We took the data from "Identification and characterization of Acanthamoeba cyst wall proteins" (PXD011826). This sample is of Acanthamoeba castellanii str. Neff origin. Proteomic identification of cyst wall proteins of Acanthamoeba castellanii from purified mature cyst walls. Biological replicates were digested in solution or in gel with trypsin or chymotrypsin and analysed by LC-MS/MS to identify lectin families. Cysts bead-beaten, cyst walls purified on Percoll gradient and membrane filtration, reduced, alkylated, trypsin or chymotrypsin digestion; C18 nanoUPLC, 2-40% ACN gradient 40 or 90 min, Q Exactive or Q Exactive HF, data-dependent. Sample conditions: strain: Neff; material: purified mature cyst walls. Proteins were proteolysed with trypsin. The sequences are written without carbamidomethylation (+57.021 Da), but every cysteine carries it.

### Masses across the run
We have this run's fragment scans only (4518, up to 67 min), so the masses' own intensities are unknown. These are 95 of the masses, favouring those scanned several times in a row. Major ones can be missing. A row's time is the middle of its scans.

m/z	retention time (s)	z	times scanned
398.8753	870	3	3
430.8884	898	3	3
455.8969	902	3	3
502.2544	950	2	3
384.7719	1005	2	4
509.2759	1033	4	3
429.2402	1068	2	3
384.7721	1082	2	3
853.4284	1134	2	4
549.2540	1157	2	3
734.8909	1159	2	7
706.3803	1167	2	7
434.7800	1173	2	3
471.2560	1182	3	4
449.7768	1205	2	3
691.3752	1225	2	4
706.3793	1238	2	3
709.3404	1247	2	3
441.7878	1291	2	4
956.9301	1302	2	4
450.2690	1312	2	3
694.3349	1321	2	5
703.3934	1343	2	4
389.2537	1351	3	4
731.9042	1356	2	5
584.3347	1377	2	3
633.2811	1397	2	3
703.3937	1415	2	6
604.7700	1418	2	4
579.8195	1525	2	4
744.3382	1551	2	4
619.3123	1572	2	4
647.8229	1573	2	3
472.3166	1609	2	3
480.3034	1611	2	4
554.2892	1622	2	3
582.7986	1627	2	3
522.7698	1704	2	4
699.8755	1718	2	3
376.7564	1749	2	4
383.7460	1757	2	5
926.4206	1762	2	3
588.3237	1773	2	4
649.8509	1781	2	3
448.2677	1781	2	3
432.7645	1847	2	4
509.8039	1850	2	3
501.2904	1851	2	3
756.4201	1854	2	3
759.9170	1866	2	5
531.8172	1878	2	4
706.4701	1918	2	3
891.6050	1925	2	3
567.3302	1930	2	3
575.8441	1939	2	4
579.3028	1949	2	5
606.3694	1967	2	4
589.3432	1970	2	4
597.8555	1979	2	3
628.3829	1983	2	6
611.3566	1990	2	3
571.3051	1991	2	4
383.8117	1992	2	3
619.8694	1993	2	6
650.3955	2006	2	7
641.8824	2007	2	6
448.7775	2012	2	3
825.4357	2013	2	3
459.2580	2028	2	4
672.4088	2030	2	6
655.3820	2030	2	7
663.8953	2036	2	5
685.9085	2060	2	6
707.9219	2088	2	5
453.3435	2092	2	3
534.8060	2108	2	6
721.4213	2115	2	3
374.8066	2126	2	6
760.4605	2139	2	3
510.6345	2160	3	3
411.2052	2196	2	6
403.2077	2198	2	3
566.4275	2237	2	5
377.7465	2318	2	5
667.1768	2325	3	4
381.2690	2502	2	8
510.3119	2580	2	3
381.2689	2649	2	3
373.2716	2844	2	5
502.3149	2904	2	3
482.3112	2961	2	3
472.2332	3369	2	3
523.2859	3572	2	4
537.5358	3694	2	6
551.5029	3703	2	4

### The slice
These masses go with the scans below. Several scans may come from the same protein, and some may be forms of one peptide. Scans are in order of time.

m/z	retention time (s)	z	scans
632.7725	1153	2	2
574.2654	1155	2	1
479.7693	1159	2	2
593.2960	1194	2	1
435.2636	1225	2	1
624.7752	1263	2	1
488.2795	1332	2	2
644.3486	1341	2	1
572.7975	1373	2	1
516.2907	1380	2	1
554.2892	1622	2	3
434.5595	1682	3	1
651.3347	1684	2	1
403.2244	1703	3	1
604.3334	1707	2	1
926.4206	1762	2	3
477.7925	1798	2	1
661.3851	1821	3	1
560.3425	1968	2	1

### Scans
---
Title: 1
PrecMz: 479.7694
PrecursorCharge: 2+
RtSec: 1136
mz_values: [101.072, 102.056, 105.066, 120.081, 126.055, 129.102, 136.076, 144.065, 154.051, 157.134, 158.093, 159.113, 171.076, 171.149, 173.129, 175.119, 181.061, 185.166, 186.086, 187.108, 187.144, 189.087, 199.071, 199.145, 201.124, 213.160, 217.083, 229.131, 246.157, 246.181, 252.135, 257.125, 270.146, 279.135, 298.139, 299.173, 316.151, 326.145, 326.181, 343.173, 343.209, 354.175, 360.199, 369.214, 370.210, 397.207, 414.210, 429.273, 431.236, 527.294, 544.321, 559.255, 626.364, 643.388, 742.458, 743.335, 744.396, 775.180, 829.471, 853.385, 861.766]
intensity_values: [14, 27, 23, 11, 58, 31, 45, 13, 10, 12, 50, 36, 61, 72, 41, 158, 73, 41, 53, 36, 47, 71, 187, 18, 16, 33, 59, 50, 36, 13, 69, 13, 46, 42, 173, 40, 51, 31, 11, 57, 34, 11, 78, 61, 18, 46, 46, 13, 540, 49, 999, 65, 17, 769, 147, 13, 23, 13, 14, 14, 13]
Peak annotations: [(175.12, "y1 +R"), (246.16, "y2 +A"), (360.20, "y3 +N"), (431.24, "y4 +A"), (544.32, "y5 +L"), (643.39, "y6 +V"), (742.46, "y7 +V"), (217.08, "b2 +ES"), (316.15, "b3 +V"), (158.09, "y1-NH3"), (229.13, "y2-NH3"), (343.17, "y3-NH3"), (414.21, "y4-NH3"), (527.29, "y5-NH3"), (626.36, "y6-NH3"), (199.07, "b2-H2O"), (298.14, "b3-H2O"), (397.21, "b4-H2O"), (102.06, "a1"), (189.09, "a2"), (159.11, "int SV-CO"), (171.15, "int VV-CO"), (185.17, "int VL-CO"), (186.09, "int AN"), (187.11, "int SV"), (199.15, "int VV"), (213.16, "int VL"), (257.13, "int ANA"), (299.17, "int LAN"), (370.21, "int LANA")]
Rank 1: ESVVLANAR - 0.99

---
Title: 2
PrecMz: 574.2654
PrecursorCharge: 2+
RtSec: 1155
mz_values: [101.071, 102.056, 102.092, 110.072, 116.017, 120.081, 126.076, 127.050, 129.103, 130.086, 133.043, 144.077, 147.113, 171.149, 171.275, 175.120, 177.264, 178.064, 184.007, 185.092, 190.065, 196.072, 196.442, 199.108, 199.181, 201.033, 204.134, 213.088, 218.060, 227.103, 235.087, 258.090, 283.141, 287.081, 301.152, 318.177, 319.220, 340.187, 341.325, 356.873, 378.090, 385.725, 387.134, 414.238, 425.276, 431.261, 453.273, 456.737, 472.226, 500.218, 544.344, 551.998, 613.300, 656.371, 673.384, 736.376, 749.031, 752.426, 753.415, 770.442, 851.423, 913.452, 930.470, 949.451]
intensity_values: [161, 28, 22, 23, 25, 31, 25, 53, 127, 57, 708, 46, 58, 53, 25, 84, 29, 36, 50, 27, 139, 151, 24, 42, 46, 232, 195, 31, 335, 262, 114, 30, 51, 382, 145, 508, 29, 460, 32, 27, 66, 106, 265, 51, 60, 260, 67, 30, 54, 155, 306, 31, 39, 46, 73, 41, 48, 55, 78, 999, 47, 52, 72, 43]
Peak annotations: [(147.11, "y1 +K"), (204.13, "y2 +G"), (318.18, "y3 +N"), (431.26, "y4 +I"), (544.34, "y5 +L"), (673.38, "y6 +E"), (770.44, "y7 +P"), (385.73, "y7^2"), (930.47, "y8 +C"), (218.06, "b2 +GC"), (378.09, "b3 +C"), (129.10, "y1-H2O"), (130.09, "y1-NH3"), (301.15, "y3-NH3"), (414.24, "y4-NH3"), (752.43, "y7-H2O"), (753.42, "y7-NH3"), (913.45, "y8-NH3"), (456.74, "y8-H2O^2"), (190.07, "a2"), (199.11, "int PE-CO"), (227.10, "int PE"), (258.09, "int CP"), (340.19, "int PEL"), (387.13, "int CPE"), (453.27, "int PELI"), (500.22, "int CPEL"), (102.06, "E immonium"), (133.04, "C(cam) immonium")]
Rank 1: GCCPELINGK - 0.99

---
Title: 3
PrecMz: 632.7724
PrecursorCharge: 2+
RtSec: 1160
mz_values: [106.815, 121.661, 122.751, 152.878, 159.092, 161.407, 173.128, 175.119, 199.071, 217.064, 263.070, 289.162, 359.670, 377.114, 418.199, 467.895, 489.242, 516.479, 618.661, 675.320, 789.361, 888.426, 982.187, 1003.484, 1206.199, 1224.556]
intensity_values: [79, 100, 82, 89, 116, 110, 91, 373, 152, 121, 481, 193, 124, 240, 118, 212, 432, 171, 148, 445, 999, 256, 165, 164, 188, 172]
Peak annotations: [(175.12, "y1 +R"), (289.16, "y2 +N"), (418.20, "y3 +E"), (489.24, "y4 +A"), (675.32, "y5 +W"), (789.36, "y6 +N"), (888.43, "y7 +V"), (263.07, "b2 +M[+15.9949]D"), (377.11, "b3 +N"), (199.07, "b2-CH4SO"), (159.09, "W immonium")]
Rank 1: M[+15.9949]DNVNWAENR - 0.99

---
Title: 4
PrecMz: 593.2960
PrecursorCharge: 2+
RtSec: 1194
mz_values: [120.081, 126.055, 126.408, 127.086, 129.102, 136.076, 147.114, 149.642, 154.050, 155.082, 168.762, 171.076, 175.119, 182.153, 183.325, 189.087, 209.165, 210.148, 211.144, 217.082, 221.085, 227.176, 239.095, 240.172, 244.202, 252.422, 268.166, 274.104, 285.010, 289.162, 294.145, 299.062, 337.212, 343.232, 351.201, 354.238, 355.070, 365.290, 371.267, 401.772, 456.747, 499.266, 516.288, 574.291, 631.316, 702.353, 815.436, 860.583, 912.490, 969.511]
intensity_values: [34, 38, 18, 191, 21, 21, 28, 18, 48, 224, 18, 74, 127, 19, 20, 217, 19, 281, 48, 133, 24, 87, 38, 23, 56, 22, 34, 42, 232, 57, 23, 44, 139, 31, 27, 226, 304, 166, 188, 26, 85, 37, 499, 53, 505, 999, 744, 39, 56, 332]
Peak annotations: [(175.12, "y1 +R"), (289.16, "y2 +N"), (516.29, "y4 +NI"), (631.32, "y5 +D"), (702.35, "y6 +A"), (815.44, "y7 +L"), (912.49, "y8 +P"), (456.75, "y8^2"), (969.51, "y9 +G"), (217.08, "b2 +SE"), (274.10, "b3 +G"), (499.27, "y4-NH3"), (189.09, "a2"), (127.09, "int GP-CO"), (155.08, "int GP"), (211.14, "int PL"), (268.17, "int GPL")]
Rank 1: SEGPLADNINR - 0.99

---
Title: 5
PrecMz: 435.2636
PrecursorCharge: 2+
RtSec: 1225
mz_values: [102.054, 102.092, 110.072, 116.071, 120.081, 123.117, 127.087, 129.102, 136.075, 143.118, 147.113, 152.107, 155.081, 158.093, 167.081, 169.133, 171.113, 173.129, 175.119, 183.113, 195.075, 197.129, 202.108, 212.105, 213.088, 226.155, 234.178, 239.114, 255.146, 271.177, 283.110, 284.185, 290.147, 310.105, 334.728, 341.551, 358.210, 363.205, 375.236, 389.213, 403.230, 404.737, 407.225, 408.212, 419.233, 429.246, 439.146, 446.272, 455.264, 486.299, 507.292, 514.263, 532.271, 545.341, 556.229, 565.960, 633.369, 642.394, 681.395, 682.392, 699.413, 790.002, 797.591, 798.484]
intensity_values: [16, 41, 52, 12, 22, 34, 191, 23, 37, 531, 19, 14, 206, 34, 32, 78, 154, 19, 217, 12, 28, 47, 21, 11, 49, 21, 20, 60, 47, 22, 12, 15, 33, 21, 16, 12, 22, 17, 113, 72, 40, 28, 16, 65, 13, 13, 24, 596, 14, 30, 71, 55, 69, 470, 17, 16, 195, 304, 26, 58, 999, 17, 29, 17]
Peak annotations: [(175.12, "y1 +R"), (375.24, "y3 +SI"), (446.27, "y4 +A"), (545.34, "y5 +V"), (642.39, "y6 +P"), (699.41, "y7 +G"), (798.48, "y8 +V"), (171.11, "b2 +AV"), (158.09, "y1-NH3"), (271.18, "y2-NH3"), (358.21, "y3-NH3"), (429.25, "y4-NH3"), (682.39, "y7-NH3"), (143.12, "a2"), (127.09, "int GP-CO"), (155.08, "int GP"), (169.13, "int PV-CO"), (197.13, "int PV")]
Rank 1: AVGPVASIR - 0.99

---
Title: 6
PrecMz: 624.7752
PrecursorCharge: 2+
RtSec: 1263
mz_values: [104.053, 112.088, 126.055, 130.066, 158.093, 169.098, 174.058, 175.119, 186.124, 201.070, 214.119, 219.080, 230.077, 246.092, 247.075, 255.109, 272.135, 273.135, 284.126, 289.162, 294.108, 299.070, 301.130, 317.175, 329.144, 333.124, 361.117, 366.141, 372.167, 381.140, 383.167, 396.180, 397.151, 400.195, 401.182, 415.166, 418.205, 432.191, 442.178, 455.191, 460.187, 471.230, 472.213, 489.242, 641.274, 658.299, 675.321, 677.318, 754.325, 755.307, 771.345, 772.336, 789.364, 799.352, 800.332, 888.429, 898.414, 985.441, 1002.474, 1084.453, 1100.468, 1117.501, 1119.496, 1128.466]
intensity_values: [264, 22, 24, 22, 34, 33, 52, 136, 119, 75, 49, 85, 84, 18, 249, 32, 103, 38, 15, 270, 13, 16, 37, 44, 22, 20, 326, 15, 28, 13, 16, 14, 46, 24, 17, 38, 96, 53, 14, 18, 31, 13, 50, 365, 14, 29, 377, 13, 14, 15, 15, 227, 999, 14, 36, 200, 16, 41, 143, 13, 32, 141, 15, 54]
Against scan 3, the neutral mass is about 15.99 Da lighter. The peaks in common include that scan's y1, y2, y3, y4, y5, y6 and y7. Shifted by that mass: that scan's b2 to 247.08, b3 to 361.12.
Peak annotations: [(175.12, "y1 +R"), (289.16, "y2 +N"), (418.21, "y3 +E"), (489.24, "y4 +A"), (675.32, "y5 +W"), (789.36, "y6 +N"), (888.43, "y7 +V"), (1002.47, "y8 +N"), (1117.50, "y9 +D"), (247.08, "b2 +MD"), (361.12, "b3 +N"), (460.19, "b4 +V"), (158.09, "y1-NH3"), (272.14, "y2-NH3"), (400.20, "y3-H2O"), (401.18, "y3-NH3"), (471.23, "y4-H2O"), (472.21, "y4-NH3"), (658.30, "y5-NH3"), (772.34, "y6-NH3"), (985.44, "y8-NH3"), (1100.47, "y9-NH3"), (442.18, "b4-H2O"), (219.08, "a2"), (333.12, "a3"), (432.19, "a4"), (186.12, "int NV-CO"), (214.12, "int NV"), (230.08, "int DN"), (273.14, "int NW-CO"), (301.13, "int NW"), (329.14, "int DNV"), (372.17, "int NWA"), (104.05, "M immonium"), (112.09, "R-NH3 immonium")]
Rank 1: MDNVNWAENR - 0.99

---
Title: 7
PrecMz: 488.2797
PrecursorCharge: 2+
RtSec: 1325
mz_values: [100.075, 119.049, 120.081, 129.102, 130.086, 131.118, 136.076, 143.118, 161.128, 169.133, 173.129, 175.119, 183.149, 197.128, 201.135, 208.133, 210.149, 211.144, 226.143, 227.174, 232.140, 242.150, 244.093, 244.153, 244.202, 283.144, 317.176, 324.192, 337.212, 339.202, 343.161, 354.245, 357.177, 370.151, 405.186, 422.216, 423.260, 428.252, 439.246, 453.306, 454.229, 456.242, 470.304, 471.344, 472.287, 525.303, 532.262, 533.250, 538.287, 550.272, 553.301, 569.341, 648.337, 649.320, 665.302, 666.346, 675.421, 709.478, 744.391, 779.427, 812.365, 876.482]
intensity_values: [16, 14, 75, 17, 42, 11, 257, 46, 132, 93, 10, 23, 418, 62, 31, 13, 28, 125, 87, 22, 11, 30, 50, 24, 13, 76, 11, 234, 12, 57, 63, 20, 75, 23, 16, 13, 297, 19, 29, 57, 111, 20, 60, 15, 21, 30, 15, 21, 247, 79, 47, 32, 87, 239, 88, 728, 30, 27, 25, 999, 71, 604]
Peak annotations: nothing assigned
Rank 1: no reliable match

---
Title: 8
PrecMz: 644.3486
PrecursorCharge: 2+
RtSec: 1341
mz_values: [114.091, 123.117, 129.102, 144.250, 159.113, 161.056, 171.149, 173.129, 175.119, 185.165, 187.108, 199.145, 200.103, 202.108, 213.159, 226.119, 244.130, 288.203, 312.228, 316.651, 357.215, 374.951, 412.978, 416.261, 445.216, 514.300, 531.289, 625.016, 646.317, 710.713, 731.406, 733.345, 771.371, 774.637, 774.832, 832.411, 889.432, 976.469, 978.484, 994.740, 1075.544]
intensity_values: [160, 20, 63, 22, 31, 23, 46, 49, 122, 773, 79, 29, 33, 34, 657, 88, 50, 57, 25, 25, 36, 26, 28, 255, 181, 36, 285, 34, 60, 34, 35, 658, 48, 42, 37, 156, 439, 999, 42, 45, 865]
Peak annotations: [(175.12, "y1 +R"), (288.20, "y2 +I"), (416.26, "y3 +Q"), (531.29, "y4 +D"), (646.32, "y5 +D"), (733.35, "y6 +S"), (832.41, "y7 +V"), (889.43, "y8 +G"), (976.47, "y9 +S"), (1075.54, "y10 +V"), (213.16, "b2 +IV"), (312.23, "b3 +V"), (185.17, "a2"), (159.11, "int VS-CO"), (171.15, "int VV-CO"), (187.11, "int VS"), (199.15, "int VV"), (226.12, "int VSG-H2O"), (244.13, "int VSG")]
Rank 1: IVVSGVSDDQIR - 0.99

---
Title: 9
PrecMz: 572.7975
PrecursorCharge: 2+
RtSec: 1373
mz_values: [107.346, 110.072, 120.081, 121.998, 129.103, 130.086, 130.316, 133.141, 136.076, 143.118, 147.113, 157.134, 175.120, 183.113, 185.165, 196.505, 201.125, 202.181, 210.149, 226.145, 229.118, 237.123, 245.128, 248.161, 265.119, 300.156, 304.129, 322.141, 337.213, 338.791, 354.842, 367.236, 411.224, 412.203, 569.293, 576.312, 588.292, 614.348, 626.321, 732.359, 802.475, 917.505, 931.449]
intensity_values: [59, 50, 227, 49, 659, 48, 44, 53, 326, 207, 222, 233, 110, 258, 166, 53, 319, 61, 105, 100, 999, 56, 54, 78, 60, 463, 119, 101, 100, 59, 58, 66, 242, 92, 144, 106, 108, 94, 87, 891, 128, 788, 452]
Peak annotations: [(147.11, "y1 +K"), (248.16, "y2 +T"), (411.22, "y3 +Y"), (569.29, "y5 +GT"), (732.36, "y6 +Y"), (229.12, "b2 +LD"), (300.16, "b3 +A"), (129.10, "y1-H2O"), (130.09, "y1-NH3"), (201.13, "a2"), (237.12, "int TY-CO"), (265.12, "int TY"), (304.13, "int YGT-H2O"), (322.14, "int YGT"), (136.08, "Y immonium")]
Rank 1: LDAIYGTYTK - 0.99

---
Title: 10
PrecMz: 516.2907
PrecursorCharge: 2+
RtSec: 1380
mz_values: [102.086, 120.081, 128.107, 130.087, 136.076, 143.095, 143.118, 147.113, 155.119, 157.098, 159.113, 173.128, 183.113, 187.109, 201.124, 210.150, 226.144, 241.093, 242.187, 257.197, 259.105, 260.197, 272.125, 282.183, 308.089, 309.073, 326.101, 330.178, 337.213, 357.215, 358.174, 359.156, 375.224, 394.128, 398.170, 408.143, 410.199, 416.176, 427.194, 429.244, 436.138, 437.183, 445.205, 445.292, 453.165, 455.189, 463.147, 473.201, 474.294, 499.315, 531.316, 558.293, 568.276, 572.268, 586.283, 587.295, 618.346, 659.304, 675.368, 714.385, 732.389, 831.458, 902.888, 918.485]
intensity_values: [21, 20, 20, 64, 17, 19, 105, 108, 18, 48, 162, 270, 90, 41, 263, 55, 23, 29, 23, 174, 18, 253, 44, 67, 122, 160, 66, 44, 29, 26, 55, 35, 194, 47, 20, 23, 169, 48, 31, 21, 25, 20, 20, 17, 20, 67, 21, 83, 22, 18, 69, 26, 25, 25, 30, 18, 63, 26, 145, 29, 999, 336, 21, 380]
Peak annotations: [(147.11, "y1 +K"), (260.20, "y2 +L"), (375.22, "y3 +D"), (474.29, "y4 +V"), (531.32, "y5 +G"), (618.35, "y6 +S"), (675.37, "y7 +G"), (732.39, "y8 +G"), (831.46, "y9 +V"), (918.49, "y10 +S"), (201.12, "b2 +IS"), (357.22, "b4 +VG"), (558.29, "b7 +GSG"), (130.09, "y1-NH3"), (242.19, "y2-H2O"), (714.39, "y8-H2O"), (183.11, "b2-H2O"), (282.18, "b3-H2O"), (173.13, "a2"), (157.10, "int VG"), (159.11, "int SV-CO"), (187.11, "int SV"), (259.11, "int GGSG"), (272.13, "int GVD"), (359.16, "int SGVD")]
Rank 1: ISVGGSGVDLK - 0.99

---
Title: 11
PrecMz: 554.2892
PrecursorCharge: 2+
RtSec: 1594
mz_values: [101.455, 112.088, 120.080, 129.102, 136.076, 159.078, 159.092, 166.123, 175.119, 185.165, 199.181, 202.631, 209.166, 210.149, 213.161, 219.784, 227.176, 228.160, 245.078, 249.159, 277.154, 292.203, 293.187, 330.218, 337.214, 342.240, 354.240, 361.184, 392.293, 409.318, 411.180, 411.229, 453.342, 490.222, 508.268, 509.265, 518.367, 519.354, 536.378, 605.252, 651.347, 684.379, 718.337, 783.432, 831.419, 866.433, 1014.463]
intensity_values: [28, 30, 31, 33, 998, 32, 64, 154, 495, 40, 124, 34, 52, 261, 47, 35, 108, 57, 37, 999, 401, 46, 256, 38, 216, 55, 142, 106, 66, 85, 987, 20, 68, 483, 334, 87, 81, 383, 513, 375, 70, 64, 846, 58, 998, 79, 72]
Peak annotations: [(175.12, "y1 +R"), (361.18, "y3 +AD"), (490.22, "y4 +E"), (605.25, "y5 +D"), (718.34, "y6 +L"), (831.42, "y7 +I"), (277.15, "b2 +YL"), (249.16, "a2"), (199.18, "int LI-CO"), (227.18, "int LI"), (245.08, "int DE"), (112.09, "R-NH3 immonium"), (136.08, "Y immonium")]
Rank 1: YLILDEADR - 0.99

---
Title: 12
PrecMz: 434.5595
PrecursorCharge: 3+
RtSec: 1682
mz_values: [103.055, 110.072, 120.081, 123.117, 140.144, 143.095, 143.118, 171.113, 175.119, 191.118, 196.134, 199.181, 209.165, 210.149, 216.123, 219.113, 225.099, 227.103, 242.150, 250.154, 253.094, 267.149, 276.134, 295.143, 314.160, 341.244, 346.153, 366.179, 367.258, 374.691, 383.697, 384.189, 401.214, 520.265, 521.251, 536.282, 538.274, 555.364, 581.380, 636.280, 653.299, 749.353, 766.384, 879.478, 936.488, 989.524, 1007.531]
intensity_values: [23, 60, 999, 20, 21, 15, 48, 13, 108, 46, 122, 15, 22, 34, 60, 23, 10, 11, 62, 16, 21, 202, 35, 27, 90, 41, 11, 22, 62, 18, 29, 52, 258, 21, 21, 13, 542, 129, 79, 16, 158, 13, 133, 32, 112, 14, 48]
Peak annotations: [(175.12, "y1 +R"), (401.21, "y3 +PE"), (538.27, "y4 +H"), (653.30, "y5 +D"), (766.38, "y6 +L"), (383.70, "y6^2"), (879.48, "y7 +L"), (936.49, "y8 +G"), (1007.53, "y9 +A"), (295.14, "b2 +FF"), (366.18, "b3 +A"), (536.28, "b5 +GL"), (384.19, "y3-NH3"), (520.27, "y4-H2O"), (521.25, "y4-NH3"), (636.28, "y5-NH3"), (749.35, "y6-NH3"), (374.69, "y6-H2O^2"), (989.52, "y9-H2O"), (267.15, "a2"), (143.12, "int GL-CO"), (171.11, "int GL"), (191.12, "int FA-CO"), (219.11, "int FA"), (225.10, "int DH-CO"), (227.10, "int PE"), (242.15, "int AGL"), (253.09, "int DH"), (276.13, "int FAG"), (110.07, "H immonium"), (120.08, "F immonium")]
Rank 1: FFAGLLDHPER - 0.99

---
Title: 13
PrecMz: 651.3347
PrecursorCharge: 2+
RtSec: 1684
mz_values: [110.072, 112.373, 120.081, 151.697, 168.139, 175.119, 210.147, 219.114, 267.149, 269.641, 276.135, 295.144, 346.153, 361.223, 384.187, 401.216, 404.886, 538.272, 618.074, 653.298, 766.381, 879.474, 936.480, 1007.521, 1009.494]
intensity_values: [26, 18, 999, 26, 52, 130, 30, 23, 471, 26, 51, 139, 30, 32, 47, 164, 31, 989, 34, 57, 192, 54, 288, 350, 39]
The same neutral mass as scan 12, in a different charge state and at about the same time. The peaks in common include scan 12's y1, y3, y4, y5, y6, y7, y8 and y9.
Peak annotations: [(175.12, "y1 +R"), (401.22, "y3 +PE"), (538.27, "y4 +H"), (653.30, "y5 +D"), (766.38, "y6 +L"), (879.47, "y7 +L"), (936.48, "y8 +G"), (1007.52, "y9 +A"), (295.14, "b2 +FF"), (384.19, "y3-NH3"), (267.15, "a2"), (219.11, "int FA"), (276.14, "int FAG"), (110.07, "H immonium"), (120.08, "F immonium")]
Rank 1: FFAGLLDHPER - 0.99

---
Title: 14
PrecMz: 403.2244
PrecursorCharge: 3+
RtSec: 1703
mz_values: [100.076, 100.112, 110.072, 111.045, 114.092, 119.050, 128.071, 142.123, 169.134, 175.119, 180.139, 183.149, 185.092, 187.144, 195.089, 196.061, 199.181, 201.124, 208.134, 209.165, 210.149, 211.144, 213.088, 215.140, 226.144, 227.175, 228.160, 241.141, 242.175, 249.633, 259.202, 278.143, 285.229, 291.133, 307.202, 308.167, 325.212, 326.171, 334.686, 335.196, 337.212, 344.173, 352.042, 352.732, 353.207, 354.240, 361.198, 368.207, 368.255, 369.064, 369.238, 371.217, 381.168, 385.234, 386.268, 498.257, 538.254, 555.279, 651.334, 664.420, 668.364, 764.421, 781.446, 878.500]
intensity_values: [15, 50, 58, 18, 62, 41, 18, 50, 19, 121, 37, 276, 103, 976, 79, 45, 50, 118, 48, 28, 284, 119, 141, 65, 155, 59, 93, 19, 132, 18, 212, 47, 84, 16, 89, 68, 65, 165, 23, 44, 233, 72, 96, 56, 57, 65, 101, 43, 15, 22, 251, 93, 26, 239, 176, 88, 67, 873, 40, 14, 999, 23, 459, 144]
Peak annotations: [(175.12, "y1 +R"), (361.20, "y2 +W"), (498.26, "y3 +H"), (249.63, "y3^2"), (555.28, "y4 +G"), (278.14, "y4^2"), (668.36, "y5 +I"), (334.69, "y5^2"), (781.45, "y6 +L"), (878.50, "y7 +P"), (215.14, "b2 +TL"), (344.17, "y2-NH3"), (538.25, "y4-NH3"), (651.33, "y5-NH3"), (326.17, "y5-NH3^2"), (764.42, "y6-NH3"), (187.14, "a2"), (183.15, "int PL-CO"), (185.09, "int DP-CO"), (195.09, "int GH"), (199.18, "int LI-CO"), (211.14, "int PL"), (213.09, "int DP"), (227.18, "int LI"), (381.17, "int GHW"), (110.07, "H immonium")]
Rank 1: TLDPLIGHWR - 0.99

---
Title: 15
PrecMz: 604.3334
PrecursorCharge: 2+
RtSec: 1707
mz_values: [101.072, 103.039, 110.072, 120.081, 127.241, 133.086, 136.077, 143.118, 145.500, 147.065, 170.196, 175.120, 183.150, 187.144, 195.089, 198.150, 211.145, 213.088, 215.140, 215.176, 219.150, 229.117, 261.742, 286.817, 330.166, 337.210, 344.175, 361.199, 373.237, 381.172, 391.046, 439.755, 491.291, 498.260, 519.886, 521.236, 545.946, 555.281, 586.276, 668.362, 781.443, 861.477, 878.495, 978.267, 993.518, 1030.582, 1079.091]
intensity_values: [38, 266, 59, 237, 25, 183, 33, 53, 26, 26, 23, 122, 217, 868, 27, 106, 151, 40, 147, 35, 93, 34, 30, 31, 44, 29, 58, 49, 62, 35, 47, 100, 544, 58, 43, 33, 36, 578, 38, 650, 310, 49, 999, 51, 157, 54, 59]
The same neutral mass as scan 14, in a different charge state and at about the same time. Shared peaks include scan 14's b2, y1, y2, y3, y4, y5, y6 and y7.
Peak annotations: [(175.12, "y1 +R"), (361.20, "y2 +W"), (498.26, "y3 +H"), (555.28, "y4 +G"), (668.36, "y5 +I"), (781.44, "y6 +L"), (878.50, "y7 +P"), (439.76, "y7^2"), (993.52, "y8 +D"), (215.14, "b2 +TL"), (330.17, "b3 +D"), (344.18, "y2-NH3"), (861.48, "y7-NH3"), (187.14, "a2"), (183.15, "int PL-CO"), (195.09, "int GH"), (211.15, "int PL"), (213.09, "int DP"), (229.12, "int LD"), (110.07, "H immonium")]
Rank 1: TLDPLIGHWR - 0.99

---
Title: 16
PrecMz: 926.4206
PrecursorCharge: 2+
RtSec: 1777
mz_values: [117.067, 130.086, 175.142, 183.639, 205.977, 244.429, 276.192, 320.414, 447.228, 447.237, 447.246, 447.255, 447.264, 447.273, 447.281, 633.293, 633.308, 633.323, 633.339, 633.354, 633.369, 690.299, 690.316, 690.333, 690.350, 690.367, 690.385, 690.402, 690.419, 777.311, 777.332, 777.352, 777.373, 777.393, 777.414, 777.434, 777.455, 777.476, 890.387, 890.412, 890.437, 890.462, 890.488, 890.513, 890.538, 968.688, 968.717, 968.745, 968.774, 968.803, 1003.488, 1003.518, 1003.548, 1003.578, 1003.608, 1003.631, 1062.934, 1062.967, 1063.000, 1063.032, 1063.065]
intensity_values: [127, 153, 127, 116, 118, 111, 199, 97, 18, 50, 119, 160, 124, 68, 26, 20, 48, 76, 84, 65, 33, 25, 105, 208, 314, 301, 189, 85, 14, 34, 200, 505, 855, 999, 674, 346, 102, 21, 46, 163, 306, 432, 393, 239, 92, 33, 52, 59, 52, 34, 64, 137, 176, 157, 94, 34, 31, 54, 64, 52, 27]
Peak annotations: nothing assigned
Rank 1: unknown

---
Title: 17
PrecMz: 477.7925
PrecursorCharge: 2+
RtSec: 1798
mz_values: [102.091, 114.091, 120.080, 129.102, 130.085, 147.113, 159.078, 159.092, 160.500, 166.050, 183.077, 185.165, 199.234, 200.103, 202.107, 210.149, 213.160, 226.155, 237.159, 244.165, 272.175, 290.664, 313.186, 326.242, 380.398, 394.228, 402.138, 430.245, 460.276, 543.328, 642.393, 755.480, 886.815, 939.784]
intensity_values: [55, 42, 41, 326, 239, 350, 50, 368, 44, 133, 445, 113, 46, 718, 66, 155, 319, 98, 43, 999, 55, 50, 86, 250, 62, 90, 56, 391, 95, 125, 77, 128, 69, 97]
Peak annotations: [(147.11, "y1 +K"), (244.17, "y2 +P"), (430.25, "y3 +W"), (543.33, "y4 +L"), (642.39, "y5 +V"), (755.48, "y6 +L"), (200.10, "b2 +AQ"), (313.19, "b3 +L"), (129.10, "y1-H2O"), (130.09, "y1-NH3"), (226.16, "y2-H2O"), (183.08, "b2-NH3"), (185.17, "int LV-CO"), (213.16, "int LV"), (326.24, "int LVL"), (159.09, "W immonium")]
Rank 1: AQLVLWPK - 0.99

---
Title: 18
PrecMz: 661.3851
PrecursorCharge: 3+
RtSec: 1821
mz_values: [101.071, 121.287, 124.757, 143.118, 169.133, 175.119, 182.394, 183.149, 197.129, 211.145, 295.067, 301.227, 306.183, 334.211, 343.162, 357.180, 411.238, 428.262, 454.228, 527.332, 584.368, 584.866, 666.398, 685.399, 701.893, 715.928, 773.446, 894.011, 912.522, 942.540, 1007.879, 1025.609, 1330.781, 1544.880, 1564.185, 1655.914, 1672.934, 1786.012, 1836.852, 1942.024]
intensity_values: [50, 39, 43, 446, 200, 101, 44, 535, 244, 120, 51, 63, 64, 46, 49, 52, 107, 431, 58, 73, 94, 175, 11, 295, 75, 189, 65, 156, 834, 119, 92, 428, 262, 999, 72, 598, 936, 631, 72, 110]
Peak annotations: [(175.12, "y1 +R"), (428.26, "y4 +PVG"), (527.33, "y5 +V"), (685.40, "y7 +GT"), (912.52, "y10 +GGI"), (1025.61, "y11 +I"), (584.37, "y12^2 +K[+14.0157]"), (1330.78, "y13 +Y"), (1544.88, "y15 +DV"), (1672.93, "y16 +Q"), (1786.01, "y17 +L"), (197.13, "b2 +VP"), (411.24, "y4-NH3"), (306.18, "y6-NH3^2"), (1655.91, "y16-NH3"), (169.13, "a2"), (183.15, "int PL-CO"), (211.15, "int PL"), (343.16, "int QDV"), (454.23, "int PLQD"), (101.07, "Q immonium")]
Rank 1: VPLQDVYK[+14.0157]IGGIGTVPVGR - 0.85; else none of these - 0.15

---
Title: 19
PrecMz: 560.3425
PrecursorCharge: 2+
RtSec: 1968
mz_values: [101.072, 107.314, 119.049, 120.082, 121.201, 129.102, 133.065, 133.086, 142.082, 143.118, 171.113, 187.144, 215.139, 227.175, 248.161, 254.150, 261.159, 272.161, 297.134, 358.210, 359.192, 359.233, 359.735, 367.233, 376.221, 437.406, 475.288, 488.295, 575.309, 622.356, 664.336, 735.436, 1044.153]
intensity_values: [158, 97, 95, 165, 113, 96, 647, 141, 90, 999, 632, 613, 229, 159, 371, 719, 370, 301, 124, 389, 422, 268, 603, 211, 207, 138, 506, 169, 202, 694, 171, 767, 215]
Peak annotations: [(248.16, "y2 +TK"), (376.22, "y3 +Q"), (475.29, "y4 +V"), (622.36, "y5 +F"), (735.44, "y6 +I"), (171.11, "b2 +GL"), (272.16, "b3 +T"), (129.10, "y1-H2O"), (358.21, "y3-H2O"), (359.19, "y3-NH3"), (254.15, "b3-H2O"), (367.23, "b4-H2O"), (143.12, "a2"), (187.14, "int LT-CO"), (215.14, "int LT"), (227.18, "int LI"), (261.16, "int IF"), (101.07, "Q immonium"), (120.08, "F immonium")]
Rank 1: GLTLIFVQTK - 0.99

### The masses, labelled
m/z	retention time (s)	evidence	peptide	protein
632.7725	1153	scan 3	M[+15.9949]DNVNWAENR	Elongation factor 1alpha, somatic form, putative (L8GZK1)
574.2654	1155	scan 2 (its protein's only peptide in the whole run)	GCCPELINGK	Uncharacterized protein (L8H4T8) (rests on one peptide)
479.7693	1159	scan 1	ESVVLANAR	Chorismate mutase, putative (L8HDT6)
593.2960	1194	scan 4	SEGPLADNINR	60S ribosomal protein L13 (L8GVI2)
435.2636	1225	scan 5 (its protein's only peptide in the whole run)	AVGPVASIR	Polyadenylate-binding protein (L8H0I0) (rests on one peptide)
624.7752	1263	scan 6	MDNVNWAENR	Elongation factor 1alpha, somatic form, putative (L8GZK1)
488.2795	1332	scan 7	unassigned	-
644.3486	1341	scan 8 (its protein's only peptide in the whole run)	IVVSGVSDDQIR	Elongation factor Tu GTP binding domain containing protein (L8HC62) (rests on one peptide)
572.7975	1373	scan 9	LDAIYGTYTK	Ribosomal protein L4/L1 family (L8HIT8)
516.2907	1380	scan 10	ISVGGSGVDLK	HAM1-like N-terminal domain-containing protein (L8H976)
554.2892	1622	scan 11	YLILDEADR	RNA helicase (L8HIH0)
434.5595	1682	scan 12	FFAGLLDHPER	HAM1-like N-terminal domain-containing protein (L8H976)
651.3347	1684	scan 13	FFAGLLDHPER	HAM1-like N-terminal domain-containing protein (L8H976)
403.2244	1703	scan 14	TLDPLIGHWR	HAM1-like N-terminal domain-containing protein (L8H976)
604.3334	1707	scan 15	TLDPLIGHWR	HAM1-like N-terminal domain-containing protein (L8H976)
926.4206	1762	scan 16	unassigned	-
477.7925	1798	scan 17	AQLVLWPK	60S ribosomal protein L13 (L8GVI2)
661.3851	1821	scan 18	VPLQDVYK[+14.0157]IGGIGTVPVGR	Elongation factor 1alpha, somatic form, putative (L8GZK1)
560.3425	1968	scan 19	GLTLIFVQTK	RNA helicase (L8HIH0)

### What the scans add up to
- Scans 3, 6 and 18: 2 peptides of Elongation factor 1alpha, somatic form, putative (ACA1_138040, L8GZK1). These scans cover residues 35-44 and 114-132 of its 327 residues.
- Scans 4 and 17: 2 peptides of 60S ribosomal protein L13 (ACA1_059460, L8GVI2). These scans cover residues 105-115 and 121-128 of its 214 residues.
- Scans 10, 12, 13, 14 and 15: 3 peptides of HAM1-like N-terminal domain-containing protein (ACA1_157970, L8H976). These scans cover residues 421-430, 452-462 and 650-660 of its 776 residues.
- Scans 11 and 19: 2 peptides of RNA helicase (ACA1_110090, L8HIH0). These scans cover residues 309-317 and 406-415 of its 597 residues.